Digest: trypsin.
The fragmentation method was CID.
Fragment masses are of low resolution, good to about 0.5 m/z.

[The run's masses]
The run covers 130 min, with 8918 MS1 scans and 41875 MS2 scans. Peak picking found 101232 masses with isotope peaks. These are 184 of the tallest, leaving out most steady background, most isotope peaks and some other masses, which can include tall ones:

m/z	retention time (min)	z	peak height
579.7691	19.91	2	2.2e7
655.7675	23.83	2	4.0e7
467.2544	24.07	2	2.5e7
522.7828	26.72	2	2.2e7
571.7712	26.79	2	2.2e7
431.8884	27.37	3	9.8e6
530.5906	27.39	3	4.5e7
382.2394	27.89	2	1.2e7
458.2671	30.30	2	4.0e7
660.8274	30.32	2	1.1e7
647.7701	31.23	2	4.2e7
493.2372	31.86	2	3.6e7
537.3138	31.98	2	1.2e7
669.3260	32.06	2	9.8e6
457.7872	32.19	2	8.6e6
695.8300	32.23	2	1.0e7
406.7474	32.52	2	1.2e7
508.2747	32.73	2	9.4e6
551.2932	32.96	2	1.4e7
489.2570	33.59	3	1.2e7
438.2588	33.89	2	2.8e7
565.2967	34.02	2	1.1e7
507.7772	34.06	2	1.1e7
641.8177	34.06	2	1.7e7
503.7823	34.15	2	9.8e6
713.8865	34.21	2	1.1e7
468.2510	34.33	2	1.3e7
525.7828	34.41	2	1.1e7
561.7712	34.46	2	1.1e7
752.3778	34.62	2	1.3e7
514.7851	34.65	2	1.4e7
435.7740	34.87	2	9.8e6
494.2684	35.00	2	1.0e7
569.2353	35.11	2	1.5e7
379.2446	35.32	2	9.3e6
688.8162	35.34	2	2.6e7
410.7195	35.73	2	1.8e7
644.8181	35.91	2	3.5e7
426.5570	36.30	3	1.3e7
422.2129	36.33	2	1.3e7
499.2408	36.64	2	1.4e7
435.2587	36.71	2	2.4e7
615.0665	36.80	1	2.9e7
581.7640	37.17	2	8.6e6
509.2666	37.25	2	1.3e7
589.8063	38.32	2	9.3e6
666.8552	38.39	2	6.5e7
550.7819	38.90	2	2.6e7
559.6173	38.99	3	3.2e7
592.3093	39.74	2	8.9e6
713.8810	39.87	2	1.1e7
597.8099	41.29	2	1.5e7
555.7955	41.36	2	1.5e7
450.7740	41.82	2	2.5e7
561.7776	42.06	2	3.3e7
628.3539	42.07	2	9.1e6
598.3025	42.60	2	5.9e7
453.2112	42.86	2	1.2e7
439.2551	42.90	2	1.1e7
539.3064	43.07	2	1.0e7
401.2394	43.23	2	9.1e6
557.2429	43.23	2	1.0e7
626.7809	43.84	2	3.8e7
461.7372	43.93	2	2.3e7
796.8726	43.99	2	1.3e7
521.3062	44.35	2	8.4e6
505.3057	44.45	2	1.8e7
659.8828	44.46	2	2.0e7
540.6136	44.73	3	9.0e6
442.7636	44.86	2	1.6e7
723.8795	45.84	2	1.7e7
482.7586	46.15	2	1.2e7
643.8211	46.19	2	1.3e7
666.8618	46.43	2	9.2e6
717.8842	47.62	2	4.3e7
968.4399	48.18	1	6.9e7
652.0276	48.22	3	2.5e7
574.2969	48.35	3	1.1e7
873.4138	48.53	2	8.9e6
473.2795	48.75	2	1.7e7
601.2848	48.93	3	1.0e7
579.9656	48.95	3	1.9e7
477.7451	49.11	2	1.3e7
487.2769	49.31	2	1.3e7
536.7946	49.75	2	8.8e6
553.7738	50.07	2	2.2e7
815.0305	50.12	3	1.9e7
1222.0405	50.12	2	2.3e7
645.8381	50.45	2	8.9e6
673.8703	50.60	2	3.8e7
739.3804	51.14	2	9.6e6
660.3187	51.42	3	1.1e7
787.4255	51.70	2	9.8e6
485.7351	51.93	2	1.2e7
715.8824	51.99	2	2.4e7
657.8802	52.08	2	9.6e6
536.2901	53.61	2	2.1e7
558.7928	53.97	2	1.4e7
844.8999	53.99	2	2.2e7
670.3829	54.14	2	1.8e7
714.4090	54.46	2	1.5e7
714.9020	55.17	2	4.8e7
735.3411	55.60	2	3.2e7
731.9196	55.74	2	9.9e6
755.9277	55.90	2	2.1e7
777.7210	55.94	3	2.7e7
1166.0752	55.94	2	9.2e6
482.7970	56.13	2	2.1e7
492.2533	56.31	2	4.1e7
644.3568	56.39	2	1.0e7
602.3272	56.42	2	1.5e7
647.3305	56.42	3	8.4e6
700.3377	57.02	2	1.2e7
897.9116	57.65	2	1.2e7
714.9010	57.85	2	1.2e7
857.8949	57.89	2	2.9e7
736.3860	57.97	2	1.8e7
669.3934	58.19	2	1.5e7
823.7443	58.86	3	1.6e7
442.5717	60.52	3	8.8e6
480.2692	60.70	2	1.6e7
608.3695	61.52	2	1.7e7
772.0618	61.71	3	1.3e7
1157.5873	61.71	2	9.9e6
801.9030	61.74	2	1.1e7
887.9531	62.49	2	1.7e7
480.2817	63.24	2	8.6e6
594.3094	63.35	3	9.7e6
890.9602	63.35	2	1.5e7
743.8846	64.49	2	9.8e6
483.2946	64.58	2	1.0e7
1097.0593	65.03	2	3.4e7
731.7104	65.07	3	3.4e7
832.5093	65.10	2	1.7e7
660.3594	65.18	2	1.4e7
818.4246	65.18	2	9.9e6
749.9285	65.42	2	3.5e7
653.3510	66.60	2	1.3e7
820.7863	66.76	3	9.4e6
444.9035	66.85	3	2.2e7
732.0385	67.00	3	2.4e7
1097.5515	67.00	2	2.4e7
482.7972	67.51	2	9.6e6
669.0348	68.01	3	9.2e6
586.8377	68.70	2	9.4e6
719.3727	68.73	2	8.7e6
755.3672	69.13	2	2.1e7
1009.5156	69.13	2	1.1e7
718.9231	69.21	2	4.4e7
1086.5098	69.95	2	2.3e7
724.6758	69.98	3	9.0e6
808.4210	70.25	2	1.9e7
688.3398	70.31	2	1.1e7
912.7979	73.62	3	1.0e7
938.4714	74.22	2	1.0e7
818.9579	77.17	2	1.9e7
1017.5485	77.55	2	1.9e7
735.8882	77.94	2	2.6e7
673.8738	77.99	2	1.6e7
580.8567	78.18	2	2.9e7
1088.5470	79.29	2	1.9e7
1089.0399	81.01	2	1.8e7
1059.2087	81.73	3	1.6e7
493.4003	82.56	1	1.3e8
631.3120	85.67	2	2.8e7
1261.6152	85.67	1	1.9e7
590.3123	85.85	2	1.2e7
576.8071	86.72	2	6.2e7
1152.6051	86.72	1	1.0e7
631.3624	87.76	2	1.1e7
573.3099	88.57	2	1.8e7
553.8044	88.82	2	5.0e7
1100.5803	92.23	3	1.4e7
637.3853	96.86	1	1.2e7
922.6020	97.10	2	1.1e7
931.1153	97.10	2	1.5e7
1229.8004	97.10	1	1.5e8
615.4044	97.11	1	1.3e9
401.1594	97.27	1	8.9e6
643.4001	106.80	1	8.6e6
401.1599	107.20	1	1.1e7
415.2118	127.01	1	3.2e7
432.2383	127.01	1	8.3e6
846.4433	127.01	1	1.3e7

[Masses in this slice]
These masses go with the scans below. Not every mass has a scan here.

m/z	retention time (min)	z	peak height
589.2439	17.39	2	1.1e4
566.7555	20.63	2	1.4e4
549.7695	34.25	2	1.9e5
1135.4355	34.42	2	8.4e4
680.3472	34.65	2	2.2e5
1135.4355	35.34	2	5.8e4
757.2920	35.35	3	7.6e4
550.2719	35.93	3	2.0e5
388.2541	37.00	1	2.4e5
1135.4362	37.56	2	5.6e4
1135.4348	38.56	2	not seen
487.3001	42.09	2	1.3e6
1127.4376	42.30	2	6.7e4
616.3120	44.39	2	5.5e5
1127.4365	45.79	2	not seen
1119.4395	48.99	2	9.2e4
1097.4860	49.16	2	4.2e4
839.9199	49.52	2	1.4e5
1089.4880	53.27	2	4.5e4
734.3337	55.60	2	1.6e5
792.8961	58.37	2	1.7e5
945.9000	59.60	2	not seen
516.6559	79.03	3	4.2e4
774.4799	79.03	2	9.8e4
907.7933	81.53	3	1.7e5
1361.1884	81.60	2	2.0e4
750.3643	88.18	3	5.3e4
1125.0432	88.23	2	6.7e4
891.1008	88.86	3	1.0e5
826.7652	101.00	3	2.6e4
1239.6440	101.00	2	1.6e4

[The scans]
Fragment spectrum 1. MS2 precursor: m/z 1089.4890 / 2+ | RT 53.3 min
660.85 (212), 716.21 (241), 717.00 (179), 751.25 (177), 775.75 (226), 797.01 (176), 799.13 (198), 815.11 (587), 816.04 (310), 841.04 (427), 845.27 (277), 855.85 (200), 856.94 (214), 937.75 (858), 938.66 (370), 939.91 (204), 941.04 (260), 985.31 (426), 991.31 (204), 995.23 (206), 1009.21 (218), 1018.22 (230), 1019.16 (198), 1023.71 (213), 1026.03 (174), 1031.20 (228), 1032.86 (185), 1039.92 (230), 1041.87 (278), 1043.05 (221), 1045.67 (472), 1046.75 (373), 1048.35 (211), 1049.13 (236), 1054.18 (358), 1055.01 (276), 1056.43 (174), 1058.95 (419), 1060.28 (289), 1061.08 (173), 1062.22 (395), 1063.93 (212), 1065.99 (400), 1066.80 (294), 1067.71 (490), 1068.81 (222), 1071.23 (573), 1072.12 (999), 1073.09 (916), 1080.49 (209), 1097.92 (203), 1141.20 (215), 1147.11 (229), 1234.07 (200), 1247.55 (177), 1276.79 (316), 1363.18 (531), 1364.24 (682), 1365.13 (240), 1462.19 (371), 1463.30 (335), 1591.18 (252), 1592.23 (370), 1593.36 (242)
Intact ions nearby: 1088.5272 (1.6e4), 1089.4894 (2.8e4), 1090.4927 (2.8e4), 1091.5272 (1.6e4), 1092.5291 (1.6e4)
Interpreted peaks:
- y9, 1018.22
- y10 +E, 1147.11
- y12 +SE, 1363.18
- y13 +V, 1462.19
- y17^2, 937.75
- y18^2 +D, 995.23
- y19^2 +G, 1023.71
- b7, 716.21
- b8 +V, 815.11
- b10 +SE, 1031.20
- b8-H2O, 797.01
- p-H2O^2, 1080.49
- b8 M+1, 816.04
- y13 M+1, 1463.30
Candidates, best first:
- MGDPSVEVSEENQDAAQMLK (90%)

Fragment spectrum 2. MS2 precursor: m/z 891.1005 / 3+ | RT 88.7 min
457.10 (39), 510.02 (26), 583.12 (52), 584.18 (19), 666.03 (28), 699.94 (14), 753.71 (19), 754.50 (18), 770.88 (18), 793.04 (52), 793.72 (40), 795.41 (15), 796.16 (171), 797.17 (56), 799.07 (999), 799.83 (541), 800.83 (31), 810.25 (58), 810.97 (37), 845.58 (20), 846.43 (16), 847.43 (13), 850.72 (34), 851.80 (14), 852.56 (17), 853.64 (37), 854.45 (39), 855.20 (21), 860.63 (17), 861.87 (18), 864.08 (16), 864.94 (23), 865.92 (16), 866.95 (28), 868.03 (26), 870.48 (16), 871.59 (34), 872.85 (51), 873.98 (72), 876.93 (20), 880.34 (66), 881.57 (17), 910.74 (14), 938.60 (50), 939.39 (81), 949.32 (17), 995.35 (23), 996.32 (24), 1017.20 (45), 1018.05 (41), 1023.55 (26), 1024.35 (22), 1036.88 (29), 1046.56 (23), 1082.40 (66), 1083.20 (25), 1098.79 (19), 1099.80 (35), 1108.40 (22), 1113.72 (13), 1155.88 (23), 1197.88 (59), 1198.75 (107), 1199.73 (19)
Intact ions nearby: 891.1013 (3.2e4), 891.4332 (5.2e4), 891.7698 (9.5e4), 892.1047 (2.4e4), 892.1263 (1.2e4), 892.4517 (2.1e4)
Interpreted peaks:
- b8, 995.35
- y21^3 or b21^3, 799.07
Candidates, best first:
- YLC(+57.02)KTEAELREAWAPGDLGYATR isolated at M+1 (40%)

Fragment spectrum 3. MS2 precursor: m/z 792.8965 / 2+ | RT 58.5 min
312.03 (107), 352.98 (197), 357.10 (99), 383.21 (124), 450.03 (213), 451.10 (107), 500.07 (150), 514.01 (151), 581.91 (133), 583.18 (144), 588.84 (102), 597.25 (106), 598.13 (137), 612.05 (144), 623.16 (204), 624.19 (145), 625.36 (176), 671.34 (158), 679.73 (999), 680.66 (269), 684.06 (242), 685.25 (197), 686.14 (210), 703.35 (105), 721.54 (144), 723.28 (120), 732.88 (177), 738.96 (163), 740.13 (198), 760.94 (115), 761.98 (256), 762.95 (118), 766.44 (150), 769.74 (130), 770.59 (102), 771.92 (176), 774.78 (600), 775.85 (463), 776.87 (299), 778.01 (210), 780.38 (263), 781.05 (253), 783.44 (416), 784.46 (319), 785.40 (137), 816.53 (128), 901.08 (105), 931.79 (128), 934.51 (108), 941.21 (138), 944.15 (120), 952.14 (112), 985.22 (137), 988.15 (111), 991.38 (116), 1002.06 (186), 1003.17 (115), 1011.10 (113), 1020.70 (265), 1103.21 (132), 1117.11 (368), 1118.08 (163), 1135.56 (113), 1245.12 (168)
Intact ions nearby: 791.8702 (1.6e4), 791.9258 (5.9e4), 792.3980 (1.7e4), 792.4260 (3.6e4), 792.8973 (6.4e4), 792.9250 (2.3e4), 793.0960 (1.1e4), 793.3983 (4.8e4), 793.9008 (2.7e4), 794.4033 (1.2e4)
Interpreted peaks:
- y5, 684.06
- y8 +GC(+57.02)T, 1002.06
- y9 +D, 1117.11
- y10 +Q, 1245.12
- y11^2 +L, 679.73
- b5, 583.18
- b8 +GC(+57.02)T, 901.08
- b9 +S, 988.15
- a3, 312.03
- y3 or b4-H2O, 450.03
- y10^2 or b6-NH3, 623.16
- p-H2O^2, 783.44
- y8 M+1, 1003.17
- y9 M+1, 1118.08
Candidates, best first:
- IILQDGC(+57.02)TSFFQR (99%)

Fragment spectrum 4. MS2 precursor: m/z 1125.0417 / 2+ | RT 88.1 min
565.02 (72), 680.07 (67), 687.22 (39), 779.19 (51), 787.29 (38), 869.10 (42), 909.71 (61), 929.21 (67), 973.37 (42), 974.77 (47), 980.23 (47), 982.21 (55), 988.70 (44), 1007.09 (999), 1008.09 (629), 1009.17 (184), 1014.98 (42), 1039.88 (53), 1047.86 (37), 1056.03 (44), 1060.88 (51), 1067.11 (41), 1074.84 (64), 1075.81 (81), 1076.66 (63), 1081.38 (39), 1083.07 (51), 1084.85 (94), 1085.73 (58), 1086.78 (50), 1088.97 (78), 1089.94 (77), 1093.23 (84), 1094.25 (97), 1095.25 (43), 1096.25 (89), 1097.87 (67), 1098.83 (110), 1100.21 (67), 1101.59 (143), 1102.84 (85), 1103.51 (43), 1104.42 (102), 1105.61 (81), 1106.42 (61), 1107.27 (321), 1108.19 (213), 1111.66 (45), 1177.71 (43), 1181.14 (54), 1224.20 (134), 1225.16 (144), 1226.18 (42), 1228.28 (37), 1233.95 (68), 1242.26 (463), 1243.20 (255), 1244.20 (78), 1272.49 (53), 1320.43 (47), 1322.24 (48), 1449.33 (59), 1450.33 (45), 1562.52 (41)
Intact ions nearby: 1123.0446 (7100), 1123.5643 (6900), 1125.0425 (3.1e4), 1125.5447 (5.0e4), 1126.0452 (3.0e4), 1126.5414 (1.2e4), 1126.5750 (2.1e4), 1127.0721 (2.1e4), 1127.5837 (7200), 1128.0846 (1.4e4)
Interpreted peaks:
- y4, 565.02
- y5 +D, 680.07
- y6 +V, 779.19
- y8 +PM, 1007.09
- y11 +SLL, 1320.43
- y12 +E, 1449.33
- y13 +I, 1562.52
- y19^2, 1081.38
- b7, 687.22
- b9 +IE, 929.21
- b12 +SLL, 1242.26
- b12-H2O, 1224.20
- b12-NH3, 1225.16
- y8 M+1, 1008.09
- b12-NH3 M+1, 1226.18
- b12 M+1, 1243.20
- y12 M+1, 1450.33
Candidates, best first:
- SDAQGEVIESLLPMVDNFER (99%)

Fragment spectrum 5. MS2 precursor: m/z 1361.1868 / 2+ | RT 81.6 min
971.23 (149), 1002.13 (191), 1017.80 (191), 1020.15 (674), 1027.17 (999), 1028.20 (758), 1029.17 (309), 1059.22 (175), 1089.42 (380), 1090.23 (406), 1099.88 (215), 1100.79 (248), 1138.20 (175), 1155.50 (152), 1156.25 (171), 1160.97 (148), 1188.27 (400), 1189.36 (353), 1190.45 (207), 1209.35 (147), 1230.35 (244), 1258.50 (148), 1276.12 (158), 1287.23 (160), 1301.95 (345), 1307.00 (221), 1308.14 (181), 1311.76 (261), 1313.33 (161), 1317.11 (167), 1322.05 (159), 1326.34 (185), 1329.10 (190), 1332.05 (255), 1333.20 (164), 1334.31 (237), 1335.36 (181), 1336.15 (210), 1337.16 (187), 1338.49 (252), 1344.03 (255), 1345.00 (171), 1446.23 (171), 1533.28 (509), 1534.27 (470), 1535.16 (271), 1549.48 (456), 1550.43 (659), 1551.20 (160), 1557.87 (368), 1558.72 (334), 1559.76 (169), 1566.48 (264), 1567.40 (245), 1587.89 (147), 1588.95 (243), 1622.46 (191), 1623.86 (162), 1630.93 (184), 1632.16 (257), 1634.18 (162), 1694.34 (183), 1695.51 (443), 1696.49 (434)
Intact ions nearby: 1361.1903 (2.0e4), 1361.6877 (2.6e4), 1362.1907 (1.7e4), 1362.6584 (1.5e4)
Interpreted peaks:
- y10, 1027.17
- y14, 1446.23
- y15 +S, 1533.28
- y24^2, 1276.12
- b10, 1089.42
- b11 +V, 1188.27
- b15, 1566.48
- y10 M+1, 1028.20
- b11 M+1, 1189.36
- y15 M+1, 1534.27
- b15 M+1, 1567.40
Candidates, best first:
- AVDLLYETALVSSGFQPDSPAELGNK (60%)

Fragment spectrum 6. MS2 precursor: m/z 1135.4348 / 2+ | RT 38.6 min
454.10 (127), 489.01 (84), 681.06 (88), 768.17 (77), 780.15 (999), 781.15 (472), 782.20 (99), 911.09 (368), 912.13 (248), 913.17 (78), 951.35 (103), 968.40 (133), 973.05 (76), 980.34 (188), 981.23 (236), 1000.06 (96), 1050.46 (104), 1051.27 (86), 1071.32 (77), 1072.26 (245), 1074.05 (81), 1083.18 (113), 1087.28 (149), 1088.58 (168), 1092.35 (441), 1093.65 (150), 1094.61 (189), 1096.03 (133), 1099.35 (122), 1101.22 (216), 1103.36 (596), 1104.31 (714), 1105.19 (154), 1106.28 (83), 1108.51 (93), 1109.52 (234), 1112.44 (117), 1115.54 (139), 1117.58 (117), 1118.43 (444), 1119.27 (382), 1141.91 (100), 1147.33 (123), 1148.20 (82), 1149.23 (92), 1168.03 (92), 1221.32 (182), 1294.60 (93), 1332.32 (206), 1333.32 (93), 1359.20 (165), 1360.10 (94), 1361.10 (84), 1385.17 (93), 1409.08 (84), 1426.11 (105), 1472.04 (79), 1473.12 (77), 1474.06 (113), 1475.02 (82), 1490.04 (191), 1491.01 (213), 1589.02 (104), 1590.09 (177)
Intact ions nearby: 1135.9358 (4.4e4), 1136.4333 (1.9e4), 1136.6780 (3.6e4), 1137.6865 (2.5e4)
Interpreted peaks:
- y4, 454.10
- y8, 780.15
- y9 +M, 911.09
- y11 +GD, 1083.18
- y14 +NMG, 1385.17
- y22^2, 980.34
- b8, 681.06
- b15, 1359.20
- b11-H2O, 981.23
- y8 M+1, 781.15
- y9 M+1, 912.13
- b15 M+1, 1360.10
Candidates, best first:
- M(+15.99)YGGGAGAGM(+15.99)NMGGDMPGGDYSGK (65%)
- M(+15.99)YGGGAGAGMNM(+15.99)GGDMPGGDYSGK (25%)
Positional isomers that this scan does not fully resolve.

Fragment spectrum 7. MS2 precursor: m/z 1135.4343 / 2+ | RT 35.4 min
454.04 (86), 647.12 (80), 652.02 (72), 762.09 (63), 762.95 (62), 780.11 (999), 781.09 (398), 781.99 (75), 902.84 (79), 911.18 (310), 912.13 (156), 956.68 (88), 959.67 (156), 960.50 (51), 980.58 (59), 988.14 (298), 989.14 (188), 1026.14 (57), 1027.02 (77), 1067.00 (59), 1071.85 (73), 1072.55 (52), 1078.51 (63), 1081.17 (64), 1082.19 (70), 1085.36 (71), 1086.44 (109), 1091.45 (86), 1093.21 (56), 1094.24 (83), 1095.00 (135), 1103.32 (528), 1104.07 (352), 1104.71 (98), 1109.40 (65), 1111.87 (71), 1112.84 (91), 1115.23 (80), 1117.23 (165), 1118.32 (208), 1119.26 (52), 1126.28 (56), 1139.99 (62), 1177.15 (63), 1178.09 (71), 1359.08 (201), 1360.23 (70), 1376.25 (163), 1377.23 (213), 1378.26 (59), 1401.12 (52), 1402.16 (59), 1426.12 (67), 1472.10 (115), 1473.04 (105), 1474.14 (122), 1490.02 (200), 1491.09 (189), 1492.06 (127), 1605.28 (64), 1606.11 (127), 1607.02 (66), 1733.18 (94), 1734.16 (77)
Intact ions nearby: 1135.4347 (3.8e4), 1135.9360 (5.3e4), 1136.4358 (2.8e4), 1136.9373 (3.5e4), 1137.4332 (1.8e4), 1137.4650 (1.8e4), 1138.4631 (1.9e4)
Interpreted peaks:
- y4, 454.04
- y8, 780.11
- y9 +M, 911.18
- y10 +D, 1026.14
- y12 +GG, 1139.99
- y14 +NM(+15.99), 1401.12
- y16 +GM(+15.99), 1605.28
- y18 +GA, 1733.18
- y21^2 +GGA, 959.67
- y22^2 +G, 988.14
- b15, 1359.08
- b16 +M, 1490.02
- y8-H2O, 762.09
- b8-H2O, 647.12
- b16-H2O, 1472.10
- p-H2O^2, 1126.28
- y8 M+1, 781.09
- y9 M+1, 912.13
- b15 M+1, 1360.23
- b16-H2O M+1, 1473.04
- b16 M+1, 1491.09
- y18 M+1, 1734.16
Candidates, best first:
- MYGGGAGAGM(+15.99)NM(+15.99)GGDMPGGDYSGK (90%)

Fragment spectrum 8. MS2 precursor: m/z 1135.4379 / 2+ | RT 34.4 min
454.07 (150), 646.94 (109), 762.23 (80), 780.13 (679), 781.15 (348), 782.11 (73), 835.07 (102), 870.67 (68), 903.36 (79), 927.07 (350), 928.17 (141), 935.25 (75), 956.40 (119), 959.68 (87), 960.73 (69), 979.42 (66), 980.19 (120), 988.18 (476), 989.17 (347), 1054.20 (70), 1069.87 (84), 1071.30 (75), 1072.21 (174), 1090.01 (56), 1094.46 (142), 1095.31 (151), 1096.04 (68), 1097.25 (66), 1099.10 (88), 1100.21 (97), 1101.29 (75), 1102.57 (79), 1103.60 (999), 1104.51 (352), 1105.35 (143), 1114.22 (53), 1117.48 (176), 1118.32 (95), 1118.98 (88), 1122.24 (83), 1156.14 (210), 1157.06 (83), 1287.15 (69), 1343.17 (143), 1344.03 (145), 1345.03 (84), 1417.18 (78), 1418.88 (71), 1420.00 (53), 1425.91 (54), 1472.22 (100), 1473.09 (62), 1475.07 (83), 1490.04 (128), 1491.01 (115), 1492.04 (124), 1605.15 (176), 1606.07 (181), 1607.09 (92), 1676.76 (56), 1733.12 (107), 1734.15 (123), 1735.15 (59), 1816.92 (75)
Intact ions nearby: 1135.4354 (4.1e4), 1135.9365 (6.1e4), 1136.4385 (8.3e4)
The same precursor as scan 7. A modification may sit on another residue here, which would move the fragments between the two sites. Shared peaks include scan 7's b16, y4, y8, y16, y21^2 and y22^2.
Interpreted peaks:
- y4, 454.07
- y8, 780.13
- y9 +M(+15.99), 927.07
- y11 +GD, 1099.10
- y12 +G, 1156.14
- y14 +NM(+15.99), 1417.18
- y16 +GM, 1605.15
- y21^2, 959.68
- y22^2 +G, 988.18
- y23^2 +Y, 1069.87
- b12, 1114.22
- b15 +GGD, 1343.17
- b16 +M(+15.99), 1490.04
- y8-H2O, 762.23
- b8-H2O, 646.94
- b10-H2O, 835.07
- b12-H2O, 1096.04
- b16-H2O, 1472.22
- y8 M+1, 781.15
- y9 M+1, 928.17
- y12 M+1, 1157.06
- b15 M+1, 1344.03
- b16-H2O M+1, 1473.09
- b16 M+1, 1491.01
- y16 M+1, 1606.07
Candidates, best first:
- MYGGGAGAGMNM(+15.99)GGDM(+15.99)PGGDYSGK (55%)
- MYGGGAGAGM(+15.99)NMGGDM(+15.99)PGGDYSGK (40%)
Positional isomers that this scan does not fully resolve.

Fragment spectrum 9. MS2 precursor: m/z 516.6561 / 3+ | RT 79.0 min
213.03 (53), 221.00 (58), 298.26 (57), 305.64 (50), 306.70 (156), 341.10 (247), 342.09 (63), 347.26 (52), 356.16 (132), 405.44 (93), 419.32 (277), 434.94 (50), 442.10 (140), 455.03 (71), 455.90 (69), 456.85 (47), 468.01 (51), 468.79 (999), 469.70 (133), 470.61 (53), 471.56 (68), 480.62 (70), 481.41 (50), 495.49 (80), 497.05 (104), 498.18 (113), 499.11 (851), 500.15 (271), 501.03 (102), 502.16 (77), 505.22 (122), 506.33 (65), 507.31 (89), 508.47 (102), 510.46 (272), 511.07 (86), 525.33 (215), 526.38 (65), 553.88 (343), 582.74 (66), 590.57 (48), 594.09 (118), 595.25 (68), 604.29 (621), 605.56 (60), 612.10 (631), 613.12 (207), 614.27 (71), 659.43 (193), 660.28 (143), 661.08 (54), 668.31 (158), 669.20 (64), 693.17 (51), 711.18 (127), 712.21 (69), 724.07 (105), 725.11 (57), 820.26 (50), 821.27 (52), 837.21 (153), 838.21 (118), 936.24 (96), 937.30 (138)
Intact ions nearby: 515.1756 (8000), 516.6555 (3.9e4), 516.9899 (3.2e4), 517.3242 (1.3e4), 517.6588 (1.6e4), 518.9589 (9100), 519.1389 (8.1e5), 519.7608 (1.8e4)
Interpreted peaks:
- y8, 937.30
- b9^2, 468.01
- y6-NH3, 693.17
- y4 or b5, 498.18
- p-H2O^3, 510.46
Candidates, best first:
- SPLSIIVKPDLLPR (85%)

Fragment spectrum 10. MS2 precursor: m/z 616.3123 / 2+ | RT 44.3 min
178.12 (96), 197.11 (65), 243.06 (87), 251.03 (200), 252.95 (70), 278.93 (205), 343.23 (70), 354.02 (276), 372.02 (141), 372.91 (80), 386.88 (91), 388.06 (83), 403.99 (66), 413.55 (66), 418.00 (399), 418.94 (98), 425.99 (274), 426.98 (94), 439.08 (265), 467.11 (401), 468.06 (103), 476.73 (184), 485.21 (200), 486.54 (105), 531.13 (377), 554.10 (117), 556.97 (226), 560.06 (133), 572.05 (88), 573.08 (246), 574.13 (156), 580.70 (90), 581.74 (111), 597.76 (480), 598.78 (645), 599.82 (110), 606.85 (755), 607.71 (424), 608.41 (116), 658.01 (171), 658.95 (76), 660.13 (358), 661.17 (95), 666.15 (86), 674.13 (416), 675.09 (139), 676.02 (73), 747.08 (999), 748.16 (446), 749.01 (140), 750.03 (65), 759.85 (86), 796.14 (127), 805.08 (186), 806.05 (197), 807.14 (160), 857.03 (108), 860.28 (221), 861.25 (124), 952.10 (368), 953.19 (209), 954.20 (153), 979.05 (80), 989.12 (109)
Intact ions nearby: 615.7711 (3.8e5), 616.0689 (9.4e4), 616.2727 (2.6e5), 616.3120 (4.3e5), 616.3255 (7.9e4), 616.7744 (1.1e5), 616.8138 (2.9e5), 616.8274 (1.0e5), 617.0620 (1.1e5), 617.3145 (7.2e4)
Interpreted peaks:
- y3 +NER, 418.00
- y4 +L, 531.13
- y5 +E, 660.13
- y6 +S, 747.08
- y7 +I, 860.28
- b2 +EL, 243.06
- b3 +E, 372.02
- b4 +I, 485.21
- b5 +S, 572.05
- b3-H2O, 354.02
- b4-H2O, 467.11
- b5-H2O, 554.10
- p-H2O^2, 606.85
- y3 M+1, 418.94
- b4-H2O M+1, 468.06
- y5 M+1, 661.17
- y6 M+1, 748.16
- y7 M+1, 861.25
Candidates, best first:
- ELEISELNER (99%)

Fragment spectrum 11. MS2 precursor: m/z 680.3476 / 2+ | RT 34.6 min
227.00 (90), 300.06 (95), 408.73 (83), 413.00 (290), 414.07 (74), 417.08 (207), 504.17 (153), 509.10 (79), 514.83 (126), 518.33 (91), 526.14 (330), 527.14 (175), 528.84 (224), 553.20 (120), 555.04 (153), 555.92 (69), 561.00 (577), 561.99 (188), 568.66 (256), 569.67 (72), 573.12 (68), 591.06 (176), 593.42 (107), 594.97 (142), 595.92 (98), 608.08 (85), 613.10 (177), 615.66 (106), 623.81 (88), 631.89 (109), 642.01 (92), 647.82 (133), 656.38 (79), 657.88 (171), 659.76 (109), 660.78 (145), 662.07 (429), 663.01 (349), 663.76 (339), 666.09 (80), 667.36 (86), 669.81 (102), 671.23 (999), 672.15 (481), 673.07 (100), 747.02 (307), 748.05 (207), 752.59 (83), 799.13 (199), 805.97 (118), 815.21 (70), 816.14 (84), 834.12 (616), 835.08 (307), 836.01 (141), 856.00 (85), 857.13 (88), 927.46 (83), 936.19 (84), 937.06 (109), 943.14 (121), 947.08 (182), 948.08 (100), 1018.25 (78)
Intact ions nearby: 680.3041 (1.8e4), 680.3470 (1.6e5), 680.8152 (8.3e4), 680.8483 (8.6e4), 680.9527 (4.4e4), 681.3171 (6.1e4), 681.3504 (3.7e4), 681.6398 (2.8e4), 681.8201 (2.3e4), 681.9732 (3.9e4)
Interpreted peaks:
- y4, 417.08
- y5 +S, 504.17
- y6 +G, 561.00
- y8 +AD, 747.02
- y9 +S, 834.12
- y10 +L, 947.08
- y11 +A, 1018.25
- y13^2 +ID, 623.81
- b2 +II, 227.00
- b4 +DA, 413.00
- b5 +L, 526.14
- b6 +S, 613.10
- b8 +AD, 799.13
- b10 +GS, 943.14
- y9-H2O, 816.14
- b5-NH3, 509.10
- b6-H2O, 594.97
- b7-H2O, 666.09
- p-H2O^2, 671.23
- b4 M+1, 414.07
- y6 M+1, 561.99
- y9 M+1, 835.08
- y10 M+1, 948.08
Candidates, best first:
- IIDALSADGSGGQR (99%)

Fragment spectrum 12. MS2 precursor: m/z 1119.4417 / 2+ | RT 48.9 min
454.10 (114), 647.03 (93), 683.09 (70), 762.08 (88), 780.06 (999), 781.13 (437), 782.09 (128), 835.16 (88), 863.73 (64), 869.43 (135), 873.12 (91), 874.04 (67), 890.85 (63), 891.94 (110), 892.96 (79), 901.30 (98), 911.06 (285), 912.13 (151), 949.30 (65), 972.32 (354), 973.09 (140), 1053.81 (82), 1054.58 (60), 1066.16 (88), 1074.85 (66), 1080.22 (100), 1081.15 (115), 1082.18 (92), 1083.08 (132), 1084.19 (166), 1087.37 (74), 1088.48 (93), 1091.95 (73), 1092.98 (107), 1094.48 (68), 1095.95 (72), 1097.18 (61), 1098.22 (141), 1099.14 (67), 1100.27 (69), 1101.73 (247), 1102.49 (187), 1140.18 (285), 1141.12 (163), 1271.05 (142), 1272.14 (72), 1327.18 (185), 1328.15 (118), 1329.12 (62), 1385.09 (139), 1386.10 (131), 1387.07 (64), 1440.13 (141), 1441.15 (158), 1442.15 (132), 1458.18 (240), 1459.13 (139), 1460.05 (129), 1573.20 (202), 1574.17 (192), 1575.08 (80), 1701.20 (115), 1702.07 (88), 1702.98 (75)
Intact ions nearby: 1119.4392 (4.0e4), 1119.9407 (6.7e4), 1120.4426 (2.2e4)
Relative to scan 7, this peptide measures about 31.99 Da lighter. Shared peaks include that scan's y8, y9 and y12. Moved by the same mass, divided by the ion's charge: that scan's b15 to 1327.18, b16 to 1458.18, y16 to 1573.20, y22^2 to 972.32.
Interpreted peaks:
- y7, 683.09
- y8 +P, 780.06
- y9 +M, 911.06
- y11 +GD, 1083.08
- y12 +G, 1140.18
- y13 +M, 1271.05
- y16 +GMN, 1573.20
- y22^2, 972.32
- y23^2 +Y, 1053.81
- b12, 1098.22
- b15 +GGD, 1327.18
- b16 +M, 1458.18
- y8-H2O, 762.08
- y11-NH3, 1066.16
- b8-H2O, 647.03
- b12-NH3, 1081.15
- b16-H2O, 1440.13
- b16-NH3, 1441.15
- y8 M+1, 781.13
- y9 M+1, 912.13
- b12-NH3 M+1, 1082.18
- b12 M+1, 1099.14
- y12 M+1, 1141.12
- y13 M+1, 1272.14
- b15 M+1, 1328.15
- b16-NH3 M+1, 1442.15
- b16 M+1, 1459.13
- y16 M+1, 1574.17
Candidates, best first:
- MYGGGAGAGMNMGGDMPGGDYSGK (99%)

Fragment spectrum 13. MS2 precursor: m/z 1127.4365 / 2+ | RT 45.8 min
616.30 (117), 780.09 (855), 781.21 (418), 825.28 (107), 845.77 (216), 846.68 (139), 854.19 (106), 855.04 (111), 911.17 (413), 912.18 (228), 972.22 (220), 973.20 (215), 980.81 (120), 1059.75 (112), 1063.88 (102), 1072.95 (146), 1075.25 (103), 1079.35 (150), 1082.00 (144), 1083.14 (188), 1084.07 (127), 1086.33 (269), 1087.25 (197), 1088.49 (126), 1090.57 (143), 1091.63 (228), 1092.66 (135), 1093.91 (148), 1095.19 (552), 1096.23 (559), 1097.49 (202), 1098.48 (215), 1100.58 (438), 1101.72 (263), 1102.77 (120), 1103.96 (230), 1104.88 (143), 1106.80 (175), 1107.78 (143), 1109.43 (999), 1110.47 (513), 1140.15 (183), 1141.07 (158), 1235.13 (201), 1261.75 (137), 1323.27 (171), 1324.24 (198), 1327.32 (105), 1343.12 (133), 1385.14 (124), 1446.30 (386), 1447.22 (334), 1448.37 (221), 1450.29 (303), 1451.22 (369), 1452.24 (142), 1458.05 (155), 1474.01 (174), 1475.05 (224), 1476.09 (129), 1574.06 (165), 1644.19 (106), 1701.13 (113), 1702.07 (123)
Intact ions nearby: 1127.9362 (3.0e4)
Interpreted peaks:
- y8, 780.09
- y9 +M, 911.17
- y8 M+1, 781.21
- y9 M+1, 912.18
Candidates, best first:
- M(+15.99)YGGGAGAGMNMGGDMPGGDYSGK (85%)

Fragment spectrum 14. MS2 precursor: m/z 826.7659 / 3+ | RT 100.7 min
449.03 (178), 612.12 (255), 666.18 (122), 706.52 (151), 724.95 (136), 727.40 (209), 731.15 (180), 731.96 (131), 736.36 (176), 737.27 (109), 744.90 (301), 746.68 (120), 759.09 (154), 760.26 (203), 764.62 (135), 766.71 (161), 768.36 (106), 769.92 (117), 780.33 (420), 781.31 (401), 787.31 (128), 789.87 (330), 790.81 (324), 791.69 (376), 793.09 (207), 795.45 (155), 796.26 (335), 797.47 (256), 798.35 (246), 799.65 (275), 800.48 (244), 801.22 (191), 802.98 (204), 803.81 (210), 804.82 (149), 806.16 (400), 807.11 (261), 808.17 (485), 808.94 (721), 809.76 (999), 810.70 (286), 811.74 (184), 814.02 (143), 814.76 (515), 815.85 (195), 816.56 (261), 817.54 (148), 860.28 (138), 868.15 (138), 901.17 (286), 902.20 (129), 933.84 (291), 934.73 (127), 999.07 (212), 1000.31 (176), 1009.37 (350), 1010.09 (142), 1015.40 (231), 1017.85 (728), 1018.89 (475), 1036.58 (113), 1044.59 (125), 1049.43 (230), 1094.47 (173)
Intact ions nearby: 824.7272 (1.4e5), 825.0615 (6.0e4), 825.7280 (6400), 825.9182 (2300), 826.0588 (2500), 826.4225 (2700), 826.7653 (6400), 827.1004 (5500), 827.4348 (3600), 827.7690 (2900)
Interpreted peaks:
- y6, 612.12
- y16^2, 806.16
- y20^2, 1017.85
- b15^2, 789.87
- b21^2, 1094.47
Candidates, best first:
- DLSQPIDVPLLDATVAAFYGTGSK (90%)

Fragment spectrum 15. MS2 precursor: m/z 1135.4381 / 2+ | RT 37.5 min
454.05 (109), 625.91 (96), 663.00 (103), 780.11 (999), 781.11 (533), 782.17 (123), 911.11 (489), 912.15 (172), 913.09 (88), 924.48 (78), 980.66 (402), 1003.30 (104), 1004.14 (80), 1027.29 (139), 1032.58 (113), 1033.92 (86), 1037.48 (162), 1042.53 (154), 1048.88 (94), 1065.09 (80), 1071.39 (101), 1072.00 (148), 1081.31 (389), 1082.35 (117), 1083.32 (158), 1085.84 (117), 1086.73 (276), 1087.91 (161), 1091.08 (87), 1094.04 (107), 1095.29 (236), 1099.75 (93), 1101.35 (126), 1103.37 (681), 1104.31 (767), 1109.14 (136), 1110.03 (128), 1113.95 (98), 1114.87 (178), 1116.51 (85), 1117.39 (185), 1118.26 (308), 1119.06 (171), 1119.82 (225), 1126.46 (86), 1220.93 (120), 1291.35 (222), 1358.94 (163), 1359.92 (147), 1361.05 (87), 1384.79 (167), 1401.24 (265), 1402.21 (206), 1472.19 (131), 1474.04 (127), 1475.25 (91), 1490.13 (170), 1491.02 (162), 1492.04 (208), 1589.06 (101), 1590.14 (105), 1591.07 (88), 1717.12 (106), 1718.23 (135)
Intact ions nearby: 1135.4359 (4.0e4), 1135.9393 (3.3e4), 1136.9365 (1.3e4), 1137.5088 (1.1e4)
The same precursor as scan 7, but 2 min later. A modification may sit on another residue here, which would move the fragments between the two sites. Shared peaks include that scan's b16, y4, y8, y9 and y14.
Interpreted peaks:
- y4, 454.05
- y6 +GD, 625.91
- y8 +PG, 780.11
- y9 +M, 911.11
- y11 +GD, 1083.32
- y14 +NM(+15.99)G, 1401.24
- y22^2, 980.66
- b16, 1490.13
- y11-H2O, 1065.09
- b8-H2O, 663.00
- b16-H2O, 1472.19
- p-H2O^2, 1126.46
- y8 M+1, 781.11
- y9 M+1, 912.15
- y14 M+1, 1402.21
- b16 M+1, 1491.02
Candidates, best first:
- M(+15.99)YGGGAGAGMNM(+15.99)GGDMPGGDYSGK (55%)
- M(+15.99)YGGGAGAGMNMGGDM(+15.99)PGGDYSGK (20%)
- MYGGGAGAGM(+15.99)NM(+15.99)GGDMPGGDYSGK (5%)
Positional isomers that this scan does not fully resolve.

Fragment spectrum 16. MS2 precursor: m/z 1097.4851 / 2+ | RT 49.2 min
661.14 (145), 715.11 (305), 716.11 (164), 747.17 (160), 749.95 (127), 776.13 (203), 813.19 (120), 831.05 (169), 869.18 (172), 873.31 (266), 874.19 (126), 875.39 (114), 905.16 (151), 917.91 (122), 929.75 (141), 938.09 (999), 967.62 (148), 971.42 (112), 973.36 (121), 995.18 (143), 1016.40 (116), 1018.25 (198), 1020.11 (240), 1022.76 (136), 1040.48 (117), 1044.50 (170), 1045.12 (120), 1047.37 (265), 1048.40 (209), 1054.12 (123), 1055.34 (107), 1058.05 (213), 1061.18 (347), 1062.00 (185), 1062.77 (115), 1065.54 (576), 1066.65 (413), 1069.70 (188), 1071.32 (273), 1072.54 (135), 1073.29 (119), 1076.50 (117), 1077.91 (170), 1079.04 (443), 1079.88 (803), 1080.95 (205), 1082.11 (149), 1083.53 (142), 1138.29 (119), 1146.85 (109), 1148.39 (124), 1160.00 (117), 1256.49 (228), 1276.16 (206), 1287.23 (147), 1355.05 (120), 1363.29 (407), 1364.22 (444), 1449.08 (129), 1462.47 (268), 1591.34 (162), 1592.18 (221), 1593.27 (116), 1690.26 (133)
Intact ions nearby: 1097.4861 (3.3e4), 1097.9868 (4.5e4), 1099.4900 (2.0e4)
Compared with scan 1, the neutral mass is about 15.99 Da heavier. The peaks in common include scan 1's y9, y12, y13 and y17^2. Moved by the same mass: that scan's b8 to 831.05, b10 to 1047.37.
Interpreted peaks:
- y6, 661.14
- y7 +D, 776.13
- y9 +NQ, 1018.25
- y12 +SEE, 1363.29
- y13 +V, 1462.47
- y14 +E, 1591.34
- y17^2 +PSV, 938.09
- b8, 831.05
- b10 +SE, 1047.37
- b8-H2O, 813.19
- b10 M+1, 1048.40
Candidates, best first:
- M(+15.99)GDPSVEVSEENQDAAQMLK (99%)

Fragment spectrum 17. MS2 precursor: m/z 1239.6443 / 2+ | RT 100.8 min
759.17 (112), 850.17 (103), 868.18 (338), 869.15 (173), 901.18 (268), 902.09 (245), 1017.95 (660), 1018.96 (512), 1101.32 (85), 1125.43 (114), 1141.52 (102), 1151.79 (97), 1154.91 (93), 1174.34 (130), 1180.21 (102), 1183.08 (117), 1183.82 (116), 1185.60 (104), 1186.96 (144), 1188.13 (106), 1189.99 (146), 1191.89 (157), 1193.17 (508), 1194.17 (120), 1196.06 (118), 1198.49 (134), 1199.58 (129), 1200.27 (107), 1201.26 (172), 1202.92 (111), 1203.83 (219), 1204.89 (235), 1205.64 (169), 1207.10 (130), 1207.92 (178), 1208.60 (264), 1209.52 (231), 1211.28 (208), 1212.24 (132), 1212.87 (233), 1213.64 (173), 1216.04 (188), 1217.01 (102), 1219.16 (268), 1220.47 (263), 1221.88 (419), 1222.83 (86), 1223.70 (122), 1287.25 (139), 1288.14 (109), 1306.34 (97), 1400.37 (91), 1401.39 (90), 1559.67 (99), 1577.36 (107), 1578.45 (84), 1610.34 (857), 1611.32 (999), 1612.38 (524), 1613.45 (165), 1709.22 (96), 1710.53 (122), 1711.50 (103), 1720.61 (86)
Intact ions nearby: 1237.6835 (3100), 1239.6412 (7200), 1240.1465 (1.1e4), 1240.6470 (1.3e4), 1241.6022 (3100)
Interpreted peaks:
- y7, 759.17
- y9 +AA, 901.18
- y11 +TV, 1101.32
- y13 +DA, 1287.25
- y14 +L, 1400.37
- y20^2, 1017.95
- y22^2 +SQ, 1125.43
- b8, 868.18
- b12, 1306.34
- b8-H2O, 850.17
- b11-NH3, 1174.34
- b15-H2O, 1559.67
- b8 M+1, 869.15
- y13 M+1, 1288.14
- y14 M+1, 1401.39
Candidates, best first:
- DLSQPIDVPLLDATVAAFYGTGSK (90%)

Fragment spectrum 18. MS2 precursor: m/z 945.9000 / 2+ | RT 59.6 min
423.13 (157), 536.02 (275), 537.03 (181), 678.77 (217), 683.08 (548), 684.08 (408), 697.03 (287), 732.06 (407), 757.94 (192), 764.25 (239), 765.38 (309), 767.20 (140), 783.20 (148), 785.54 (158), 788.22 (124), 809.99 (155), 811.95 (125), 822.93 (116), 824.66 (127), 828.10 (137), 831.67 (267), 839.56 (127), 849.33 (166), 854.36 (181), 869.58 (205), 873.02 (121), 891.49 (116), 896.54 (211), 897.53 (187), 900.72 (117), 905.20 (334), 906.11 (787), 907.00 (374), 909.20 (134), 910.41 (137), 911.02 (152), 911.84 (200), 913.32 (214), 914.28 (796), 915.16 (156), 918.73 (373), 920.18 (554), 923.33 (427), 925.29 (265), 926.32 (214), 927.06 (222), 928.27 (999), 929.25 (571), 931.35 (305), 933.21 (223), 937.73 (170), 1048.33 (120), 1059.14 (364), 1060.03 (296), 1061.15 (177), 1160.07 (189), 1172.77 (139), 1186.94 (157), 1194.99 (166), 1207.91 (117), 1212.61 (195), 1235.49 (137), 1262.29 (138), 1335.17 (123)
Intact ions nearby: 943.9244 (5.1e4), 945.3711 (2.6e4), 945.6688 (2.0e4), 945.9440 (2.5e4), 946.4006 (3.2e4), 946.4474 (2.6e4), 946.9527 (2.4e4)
Interpreted peaks:
- y3 +EM(+15.99)K, 423.13
- y6 +FTS, 757.94
- y7 +F, 905.20
- y9 +PG, 1059.14
- b11-H2O, 1262.29
- y9 M+1, 1060.03
Candidates, best first:
- FSSSFEM(+15.99)PGFFTSEM(+15.99)K (90%)

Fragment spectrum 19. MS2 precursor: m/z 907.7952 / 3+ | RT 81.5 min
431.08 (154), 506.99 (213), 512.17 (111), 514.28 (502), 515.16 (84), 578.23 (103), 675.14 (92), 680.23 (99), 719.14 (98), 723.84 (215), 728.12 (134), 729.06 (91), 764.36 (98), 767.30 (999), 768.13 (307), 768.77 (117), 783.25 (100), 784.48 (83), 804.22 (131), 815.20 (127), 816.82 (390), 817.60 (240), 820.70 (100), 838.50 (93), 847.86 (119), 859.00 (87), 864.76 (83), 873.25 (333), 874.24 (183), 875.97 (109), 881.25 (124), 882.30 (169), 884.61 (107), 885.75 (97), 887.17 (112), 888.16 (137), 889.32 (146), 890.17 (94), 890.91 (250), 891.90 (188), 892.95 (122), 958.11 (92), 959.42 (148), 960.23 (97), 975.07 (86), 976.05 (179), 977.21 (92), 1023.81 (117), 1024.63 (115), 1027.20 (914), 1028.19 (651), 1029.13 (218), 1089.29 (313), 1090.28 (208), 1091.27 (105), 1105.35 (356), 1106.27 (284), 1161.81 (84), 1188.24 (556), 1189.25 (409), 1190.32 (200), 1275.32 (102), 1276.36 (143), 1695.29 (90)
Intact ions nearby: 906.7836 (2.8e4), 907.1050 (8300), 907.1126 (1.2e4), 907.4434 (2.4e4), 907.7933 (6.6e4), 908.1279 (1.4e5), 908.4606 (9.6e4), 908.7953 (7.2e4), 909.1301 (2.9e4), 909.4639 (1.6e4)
Interpreted peaks:
- y4, 431.08
- y7 +PAE, 728.12
- y8 +S, 815.20
- y10 +PD, 1027.20
- y10^2, 514.28
- y11^2 +Q, 578.23
- y13^2 +GF, 680.23
- y14^2 +S, 723.84
- y15^2 +S, 767.30
- y16^2 +V, 816.82
- y17^2 +L, 873.25
- y19^2 +TA, 959.42
- y20^2 +E, 1023.81
- y21^2 +Y, 1105.35
- y22^2 +L, 1161.81
- y24^2 +DL, 1276.36
- b5, 512.17
- b6 +Y, 675.14
- b7 +E, 804.22
- b9 +TA, 976.05
- b10 +L, 1089.29
- b11 +V, 1188.24
- b12 +S, 1275.32
- b16^2, 847.86
- b8-H2O or b17-H2O^2, 887.17
- b9 M+1, 977.21
- y10 M+1, 1028.19
- b10 M+1, 1090.28
- b11 M+1, 1189.25
Candidates, best first:
- AVDLLYETALVSSGFQPDSPAELGNK (99%)

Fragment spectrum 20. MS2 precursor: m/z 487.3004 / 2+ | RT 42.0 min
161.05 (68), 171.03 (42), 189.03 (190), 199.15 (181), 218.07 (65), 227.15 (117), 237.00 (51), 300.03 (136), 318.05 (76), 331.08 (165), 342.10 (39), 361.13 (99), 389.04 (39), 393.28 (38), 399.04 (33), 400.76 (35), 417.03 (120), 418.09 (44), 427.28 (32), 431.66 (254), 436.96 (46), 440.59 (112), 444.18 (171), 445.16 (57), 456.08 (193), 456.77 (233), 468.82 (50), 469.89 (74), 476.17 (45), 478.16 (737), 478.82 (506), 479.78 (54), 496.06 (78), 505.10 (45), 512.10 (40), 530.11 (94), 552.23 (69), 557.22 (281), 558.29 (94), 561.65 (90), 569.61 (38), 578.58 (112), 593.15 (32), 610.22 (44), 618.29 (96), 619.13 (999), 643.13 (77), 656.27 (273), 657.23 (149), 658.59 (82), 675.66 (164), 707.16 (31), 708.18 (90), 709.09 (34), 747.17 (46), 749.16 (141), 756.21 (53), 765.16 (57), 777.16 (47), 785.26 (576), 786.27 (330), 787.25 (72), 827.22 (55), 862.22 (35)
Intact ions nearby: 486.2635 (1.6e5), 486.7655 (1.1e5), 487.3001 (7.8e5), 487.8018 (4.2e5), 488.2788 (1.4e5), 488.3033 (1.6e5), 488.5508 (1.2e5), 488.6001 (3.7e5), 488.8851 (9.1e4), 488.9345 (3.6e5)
Interpreted peaks:
- y2 +AK, 218.07
- y3 +L, 331.08
- y4 +I, 444.18
- y5 +L, 557.22
- y6 +V, 656.27
- y7 +E, 785.26
- b2 +TS, 189.03
- b3 +E, 318.05
- b4 +V, 417.03
- b5 +L, 530.11
- b6 +I, 643.13
- b7 +L, 756.21
- b2-H2O, 171.03
- b3-H2O, 300.03
- b4-H2O, 399.04
- b5-H2O, 512.10
- a2, 161.05
- a4, 389.04
- p-H2O^2, 478.16
- b4 M+1, 418.09
- y4 M+1, 445.16
- y5 M+1, 558.29
- y6 M+1, 657.23
- y7 M+1, 786.27
Candidates, best first:
- TSEVLILAK (75%)
- TSEVLLLAK (25%)
The I/L forms fit the peaks equally well.

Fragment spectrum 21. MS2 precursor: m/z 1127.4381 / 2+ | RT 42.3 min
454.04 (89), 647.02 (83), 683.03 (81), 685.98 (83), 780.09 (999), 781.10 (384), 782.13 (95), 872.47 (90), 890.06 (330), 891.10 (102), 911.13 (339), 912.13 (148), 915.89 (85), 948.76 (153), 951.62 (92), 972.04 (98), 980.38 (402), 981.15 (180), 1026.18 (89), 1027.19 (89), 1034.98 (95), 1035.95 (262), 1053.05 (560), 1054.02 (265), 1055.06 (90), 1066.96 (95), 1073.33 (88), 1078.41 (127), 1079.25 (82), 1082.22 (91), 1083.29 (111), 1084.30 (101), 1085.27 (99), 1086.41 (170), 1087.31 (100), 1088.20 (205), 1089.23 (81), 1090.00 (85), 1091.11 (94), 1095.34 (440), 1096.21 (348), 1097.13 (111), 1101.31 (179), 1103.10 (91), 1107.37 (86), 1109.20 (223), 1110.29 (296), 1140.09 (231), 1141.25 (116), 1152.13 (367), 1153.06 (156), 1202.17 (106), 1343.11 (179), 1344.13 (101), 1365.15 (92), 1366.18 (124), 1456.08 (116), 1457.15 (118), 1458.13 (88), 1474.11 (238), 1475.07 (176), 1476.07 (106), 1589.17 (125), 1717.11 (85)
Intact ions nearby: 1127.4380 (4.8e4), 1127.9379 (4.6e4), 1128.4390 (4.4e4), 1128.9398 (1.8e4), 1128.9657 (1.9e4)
Interpreted peaks:
- y4, 454.04
- y7 +GGD, 683.03
- y8 +P, 780.09
- y9 +M, 911.13
- y10 +D, 1026.18
- y11 +G, 1083.29
- y12 +G, 1140.09
- y16, 1589.17
- y21^2, 951.62
- y22^2 +G, 980.38
- b15, 1343.11
- b16 +M, 1474.11
- b8-H2O, 647.02
- b16-H2O, 1456.08
- b16-NH3, 1457.15
- y8 M+1, 781.10
- y9 M+1, 912.13
- y12 M+1, 1141.25
- b15 M+1, 1344.13
- b16-NH3 M+1, 1458.13
- b16 M+1, 1475.07
Candidates, best first:
- MYGGGAGAGM(+15.99)NMGGDMPGGDYSGK (50%)
- MYGGGAGAGMNM(+15.99)GGDMPGGDYSGK (40%)
Positional isomers that this scan does not fully resolve.

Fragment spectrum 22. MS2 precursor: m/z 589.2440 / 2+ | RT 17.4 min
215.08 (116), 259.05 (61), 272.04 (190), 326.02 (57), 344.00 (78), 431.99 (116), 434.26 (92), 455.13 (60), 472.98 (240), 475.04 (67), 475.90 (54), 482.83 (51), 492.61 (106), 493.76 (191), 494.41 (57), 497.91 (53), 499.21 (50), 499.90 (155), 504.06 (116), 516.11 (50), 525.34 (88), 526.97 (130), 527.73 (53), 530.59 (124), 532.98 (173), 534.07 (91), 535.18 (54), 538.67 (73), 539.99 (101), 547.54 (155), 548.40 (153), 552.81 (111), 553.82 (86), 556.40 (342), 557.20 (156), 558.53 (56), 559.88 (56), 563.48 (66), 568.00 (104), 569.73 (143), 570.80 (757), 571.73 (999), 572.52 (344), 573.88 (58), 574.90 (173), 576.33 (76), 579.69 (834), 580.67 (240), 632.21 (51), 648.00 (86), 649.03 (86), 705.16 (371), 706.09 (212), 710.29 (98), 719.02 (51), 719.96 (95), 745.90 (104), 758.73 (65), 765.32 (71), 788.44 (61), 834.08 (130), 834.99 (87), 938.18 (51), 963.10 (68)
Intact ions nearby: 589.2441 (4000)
Interpreted peaks:
- y2 +PR, 272.04
- y3 +C(+57.02), 431.99
- y4 +T, 532.98
- y5 +D, 648.00
- y6 +G, 705.16
- y7 +E, 834.08
- y8 +E, 963.10
- b2 +VD, 215.08
- b3 +E, 344.00
- b4 +E, 472.98
- y4-NH3, 516.11
- b3-H2O, 326.02
- b4-H2O, 455.13
- y6 M+1, 706.09
- y7 M+1, 834.99
Candidates, best first:
- VDEEGDTC(+57.02)PR (99%)

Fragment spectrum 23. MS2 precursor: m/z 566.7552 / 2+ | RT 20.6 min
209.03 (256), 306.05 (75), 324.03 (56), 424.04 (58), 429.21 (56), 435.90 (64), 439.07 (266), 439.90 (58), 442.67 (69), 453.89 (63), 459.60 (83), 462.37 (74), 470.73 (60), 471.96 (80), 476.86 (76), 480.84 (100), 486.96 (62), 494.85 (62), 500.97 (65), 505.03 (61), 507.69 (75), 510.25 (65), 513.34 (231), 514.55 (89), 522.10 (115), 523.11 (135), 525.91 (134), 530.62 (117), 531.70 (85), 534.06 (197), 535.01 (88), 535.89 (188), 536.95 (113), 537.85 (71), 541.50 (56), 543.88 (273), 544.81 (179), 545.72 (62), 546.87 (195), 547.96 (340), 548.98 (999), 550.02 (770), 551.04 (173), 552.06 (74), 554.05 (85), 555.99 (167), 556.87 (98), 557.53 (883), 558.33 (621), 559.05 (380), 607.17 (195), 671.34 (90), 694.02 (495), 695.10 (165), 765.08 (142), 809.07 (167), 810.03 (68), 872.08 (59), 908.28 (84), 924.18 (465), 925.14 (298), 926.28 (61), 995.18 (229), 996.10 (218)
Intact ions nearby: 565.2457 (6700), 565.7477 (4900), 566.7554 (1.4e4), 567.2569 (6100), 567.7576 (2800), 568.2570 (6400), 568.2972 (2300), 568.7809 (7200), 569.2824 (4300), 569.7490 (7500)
Interpreted peaks:
- y4, 510.25
- y5 +P, 607.17
- y6 +S, 694.02
- y7 +D, 809.07
- y8 +D, 924.18
- y9 +A, 995.18
- b2 +HA, 209.03
- b3 +D, 324.03
- b4 +D, 439.07
- b5 +S, 525.91
- b3-H2O, 306.05
- p-H2O^2, 557.53
- b4 M+1, 439.90
- y6 M+1, 695.10
- y7 M+1, 810.03
- y8 M+1, 925.14
Candidates, best first:
- HADDSPSFTR (99%)

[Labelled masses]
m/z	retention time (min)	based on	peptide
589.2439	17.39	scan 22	VDEEGDTC(+57.02)PR
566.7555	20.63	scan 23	HADDSPSFTR
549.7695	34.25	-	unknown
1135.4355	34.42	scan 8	MYGGGAGAGMNM(+15.99)GGDM(+15.99)PGGDYSGK (site uncertain)
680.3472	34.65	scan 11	IIDALSADGSGGQR
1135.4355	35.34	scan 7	MYGGGAGAGM(+15.99)NM(+15.99)GGDMPGGDYSGK
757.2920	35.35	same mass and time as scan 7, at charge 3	MYGGGAGAGM(+15.99)NM(+15.99)GGDMPGGDYSGK
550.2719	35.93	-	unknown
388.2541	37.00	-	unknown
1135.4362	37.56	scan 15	M(+15.99)YGGGAGAGMNM(+15.99)GGDMPGGDYSGK (uncertain)
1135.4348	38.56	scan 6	M(+15.99)YGGGAGAGM(+15.99)NMGGDMPGGDYSGK (site uncertain)
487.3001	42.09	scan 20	TSEVLILAK (I or L uncertain)
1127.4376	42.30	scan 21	MYGGGAGAGM(+15.99)NMGGDMPGGDYSGK (site uncertain)
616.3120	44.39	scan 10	ELEISELNER
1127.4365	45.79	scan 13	M(+15.99)YGGGAGAGMNMGGDMPGGDYSGK
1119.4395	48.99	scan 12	MYGGGAGAGMNMGGDMPGGDYSGK
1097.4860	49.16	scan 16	M(+15.99)GDPSVEVSEENQDAAQMLK
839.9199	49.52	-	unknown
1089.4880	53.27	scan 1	MGDPSVEVSEENQDAAQMLK
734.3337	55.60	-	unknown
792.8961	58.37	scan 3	IILQDGC(+57.02)TSFFQR
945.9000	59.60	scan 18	FSSSFEM(+15.99)PGFFTSEM(+15.99)K
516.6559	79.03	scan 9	SPLSIIVKPDLLPR
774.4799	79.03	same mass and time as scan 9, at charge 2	SPLSIIVKPDLLPR
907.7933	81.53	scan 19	AVDLLYETALVSSGFQPDSPAELGNK
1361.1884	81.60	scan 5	AVDLLYETALVSSGFQPDSPAELGNK (uncertain)
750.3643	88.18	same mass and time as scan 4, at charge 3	SDAQGEVIESLLPMVDNFER
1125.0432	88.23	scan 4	SDAQGEVIESLLPMVDNFER
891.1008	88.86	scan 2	YLC(+57.02)KTEAELREAWAPGDLGYATR isolated at M+1 (only a guess)
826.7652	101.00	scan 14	DLSQPIDVPLLDATVAAFYGTGSK
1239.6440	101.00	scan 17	DLSQPIDVPLLDATVAAFYGTGSK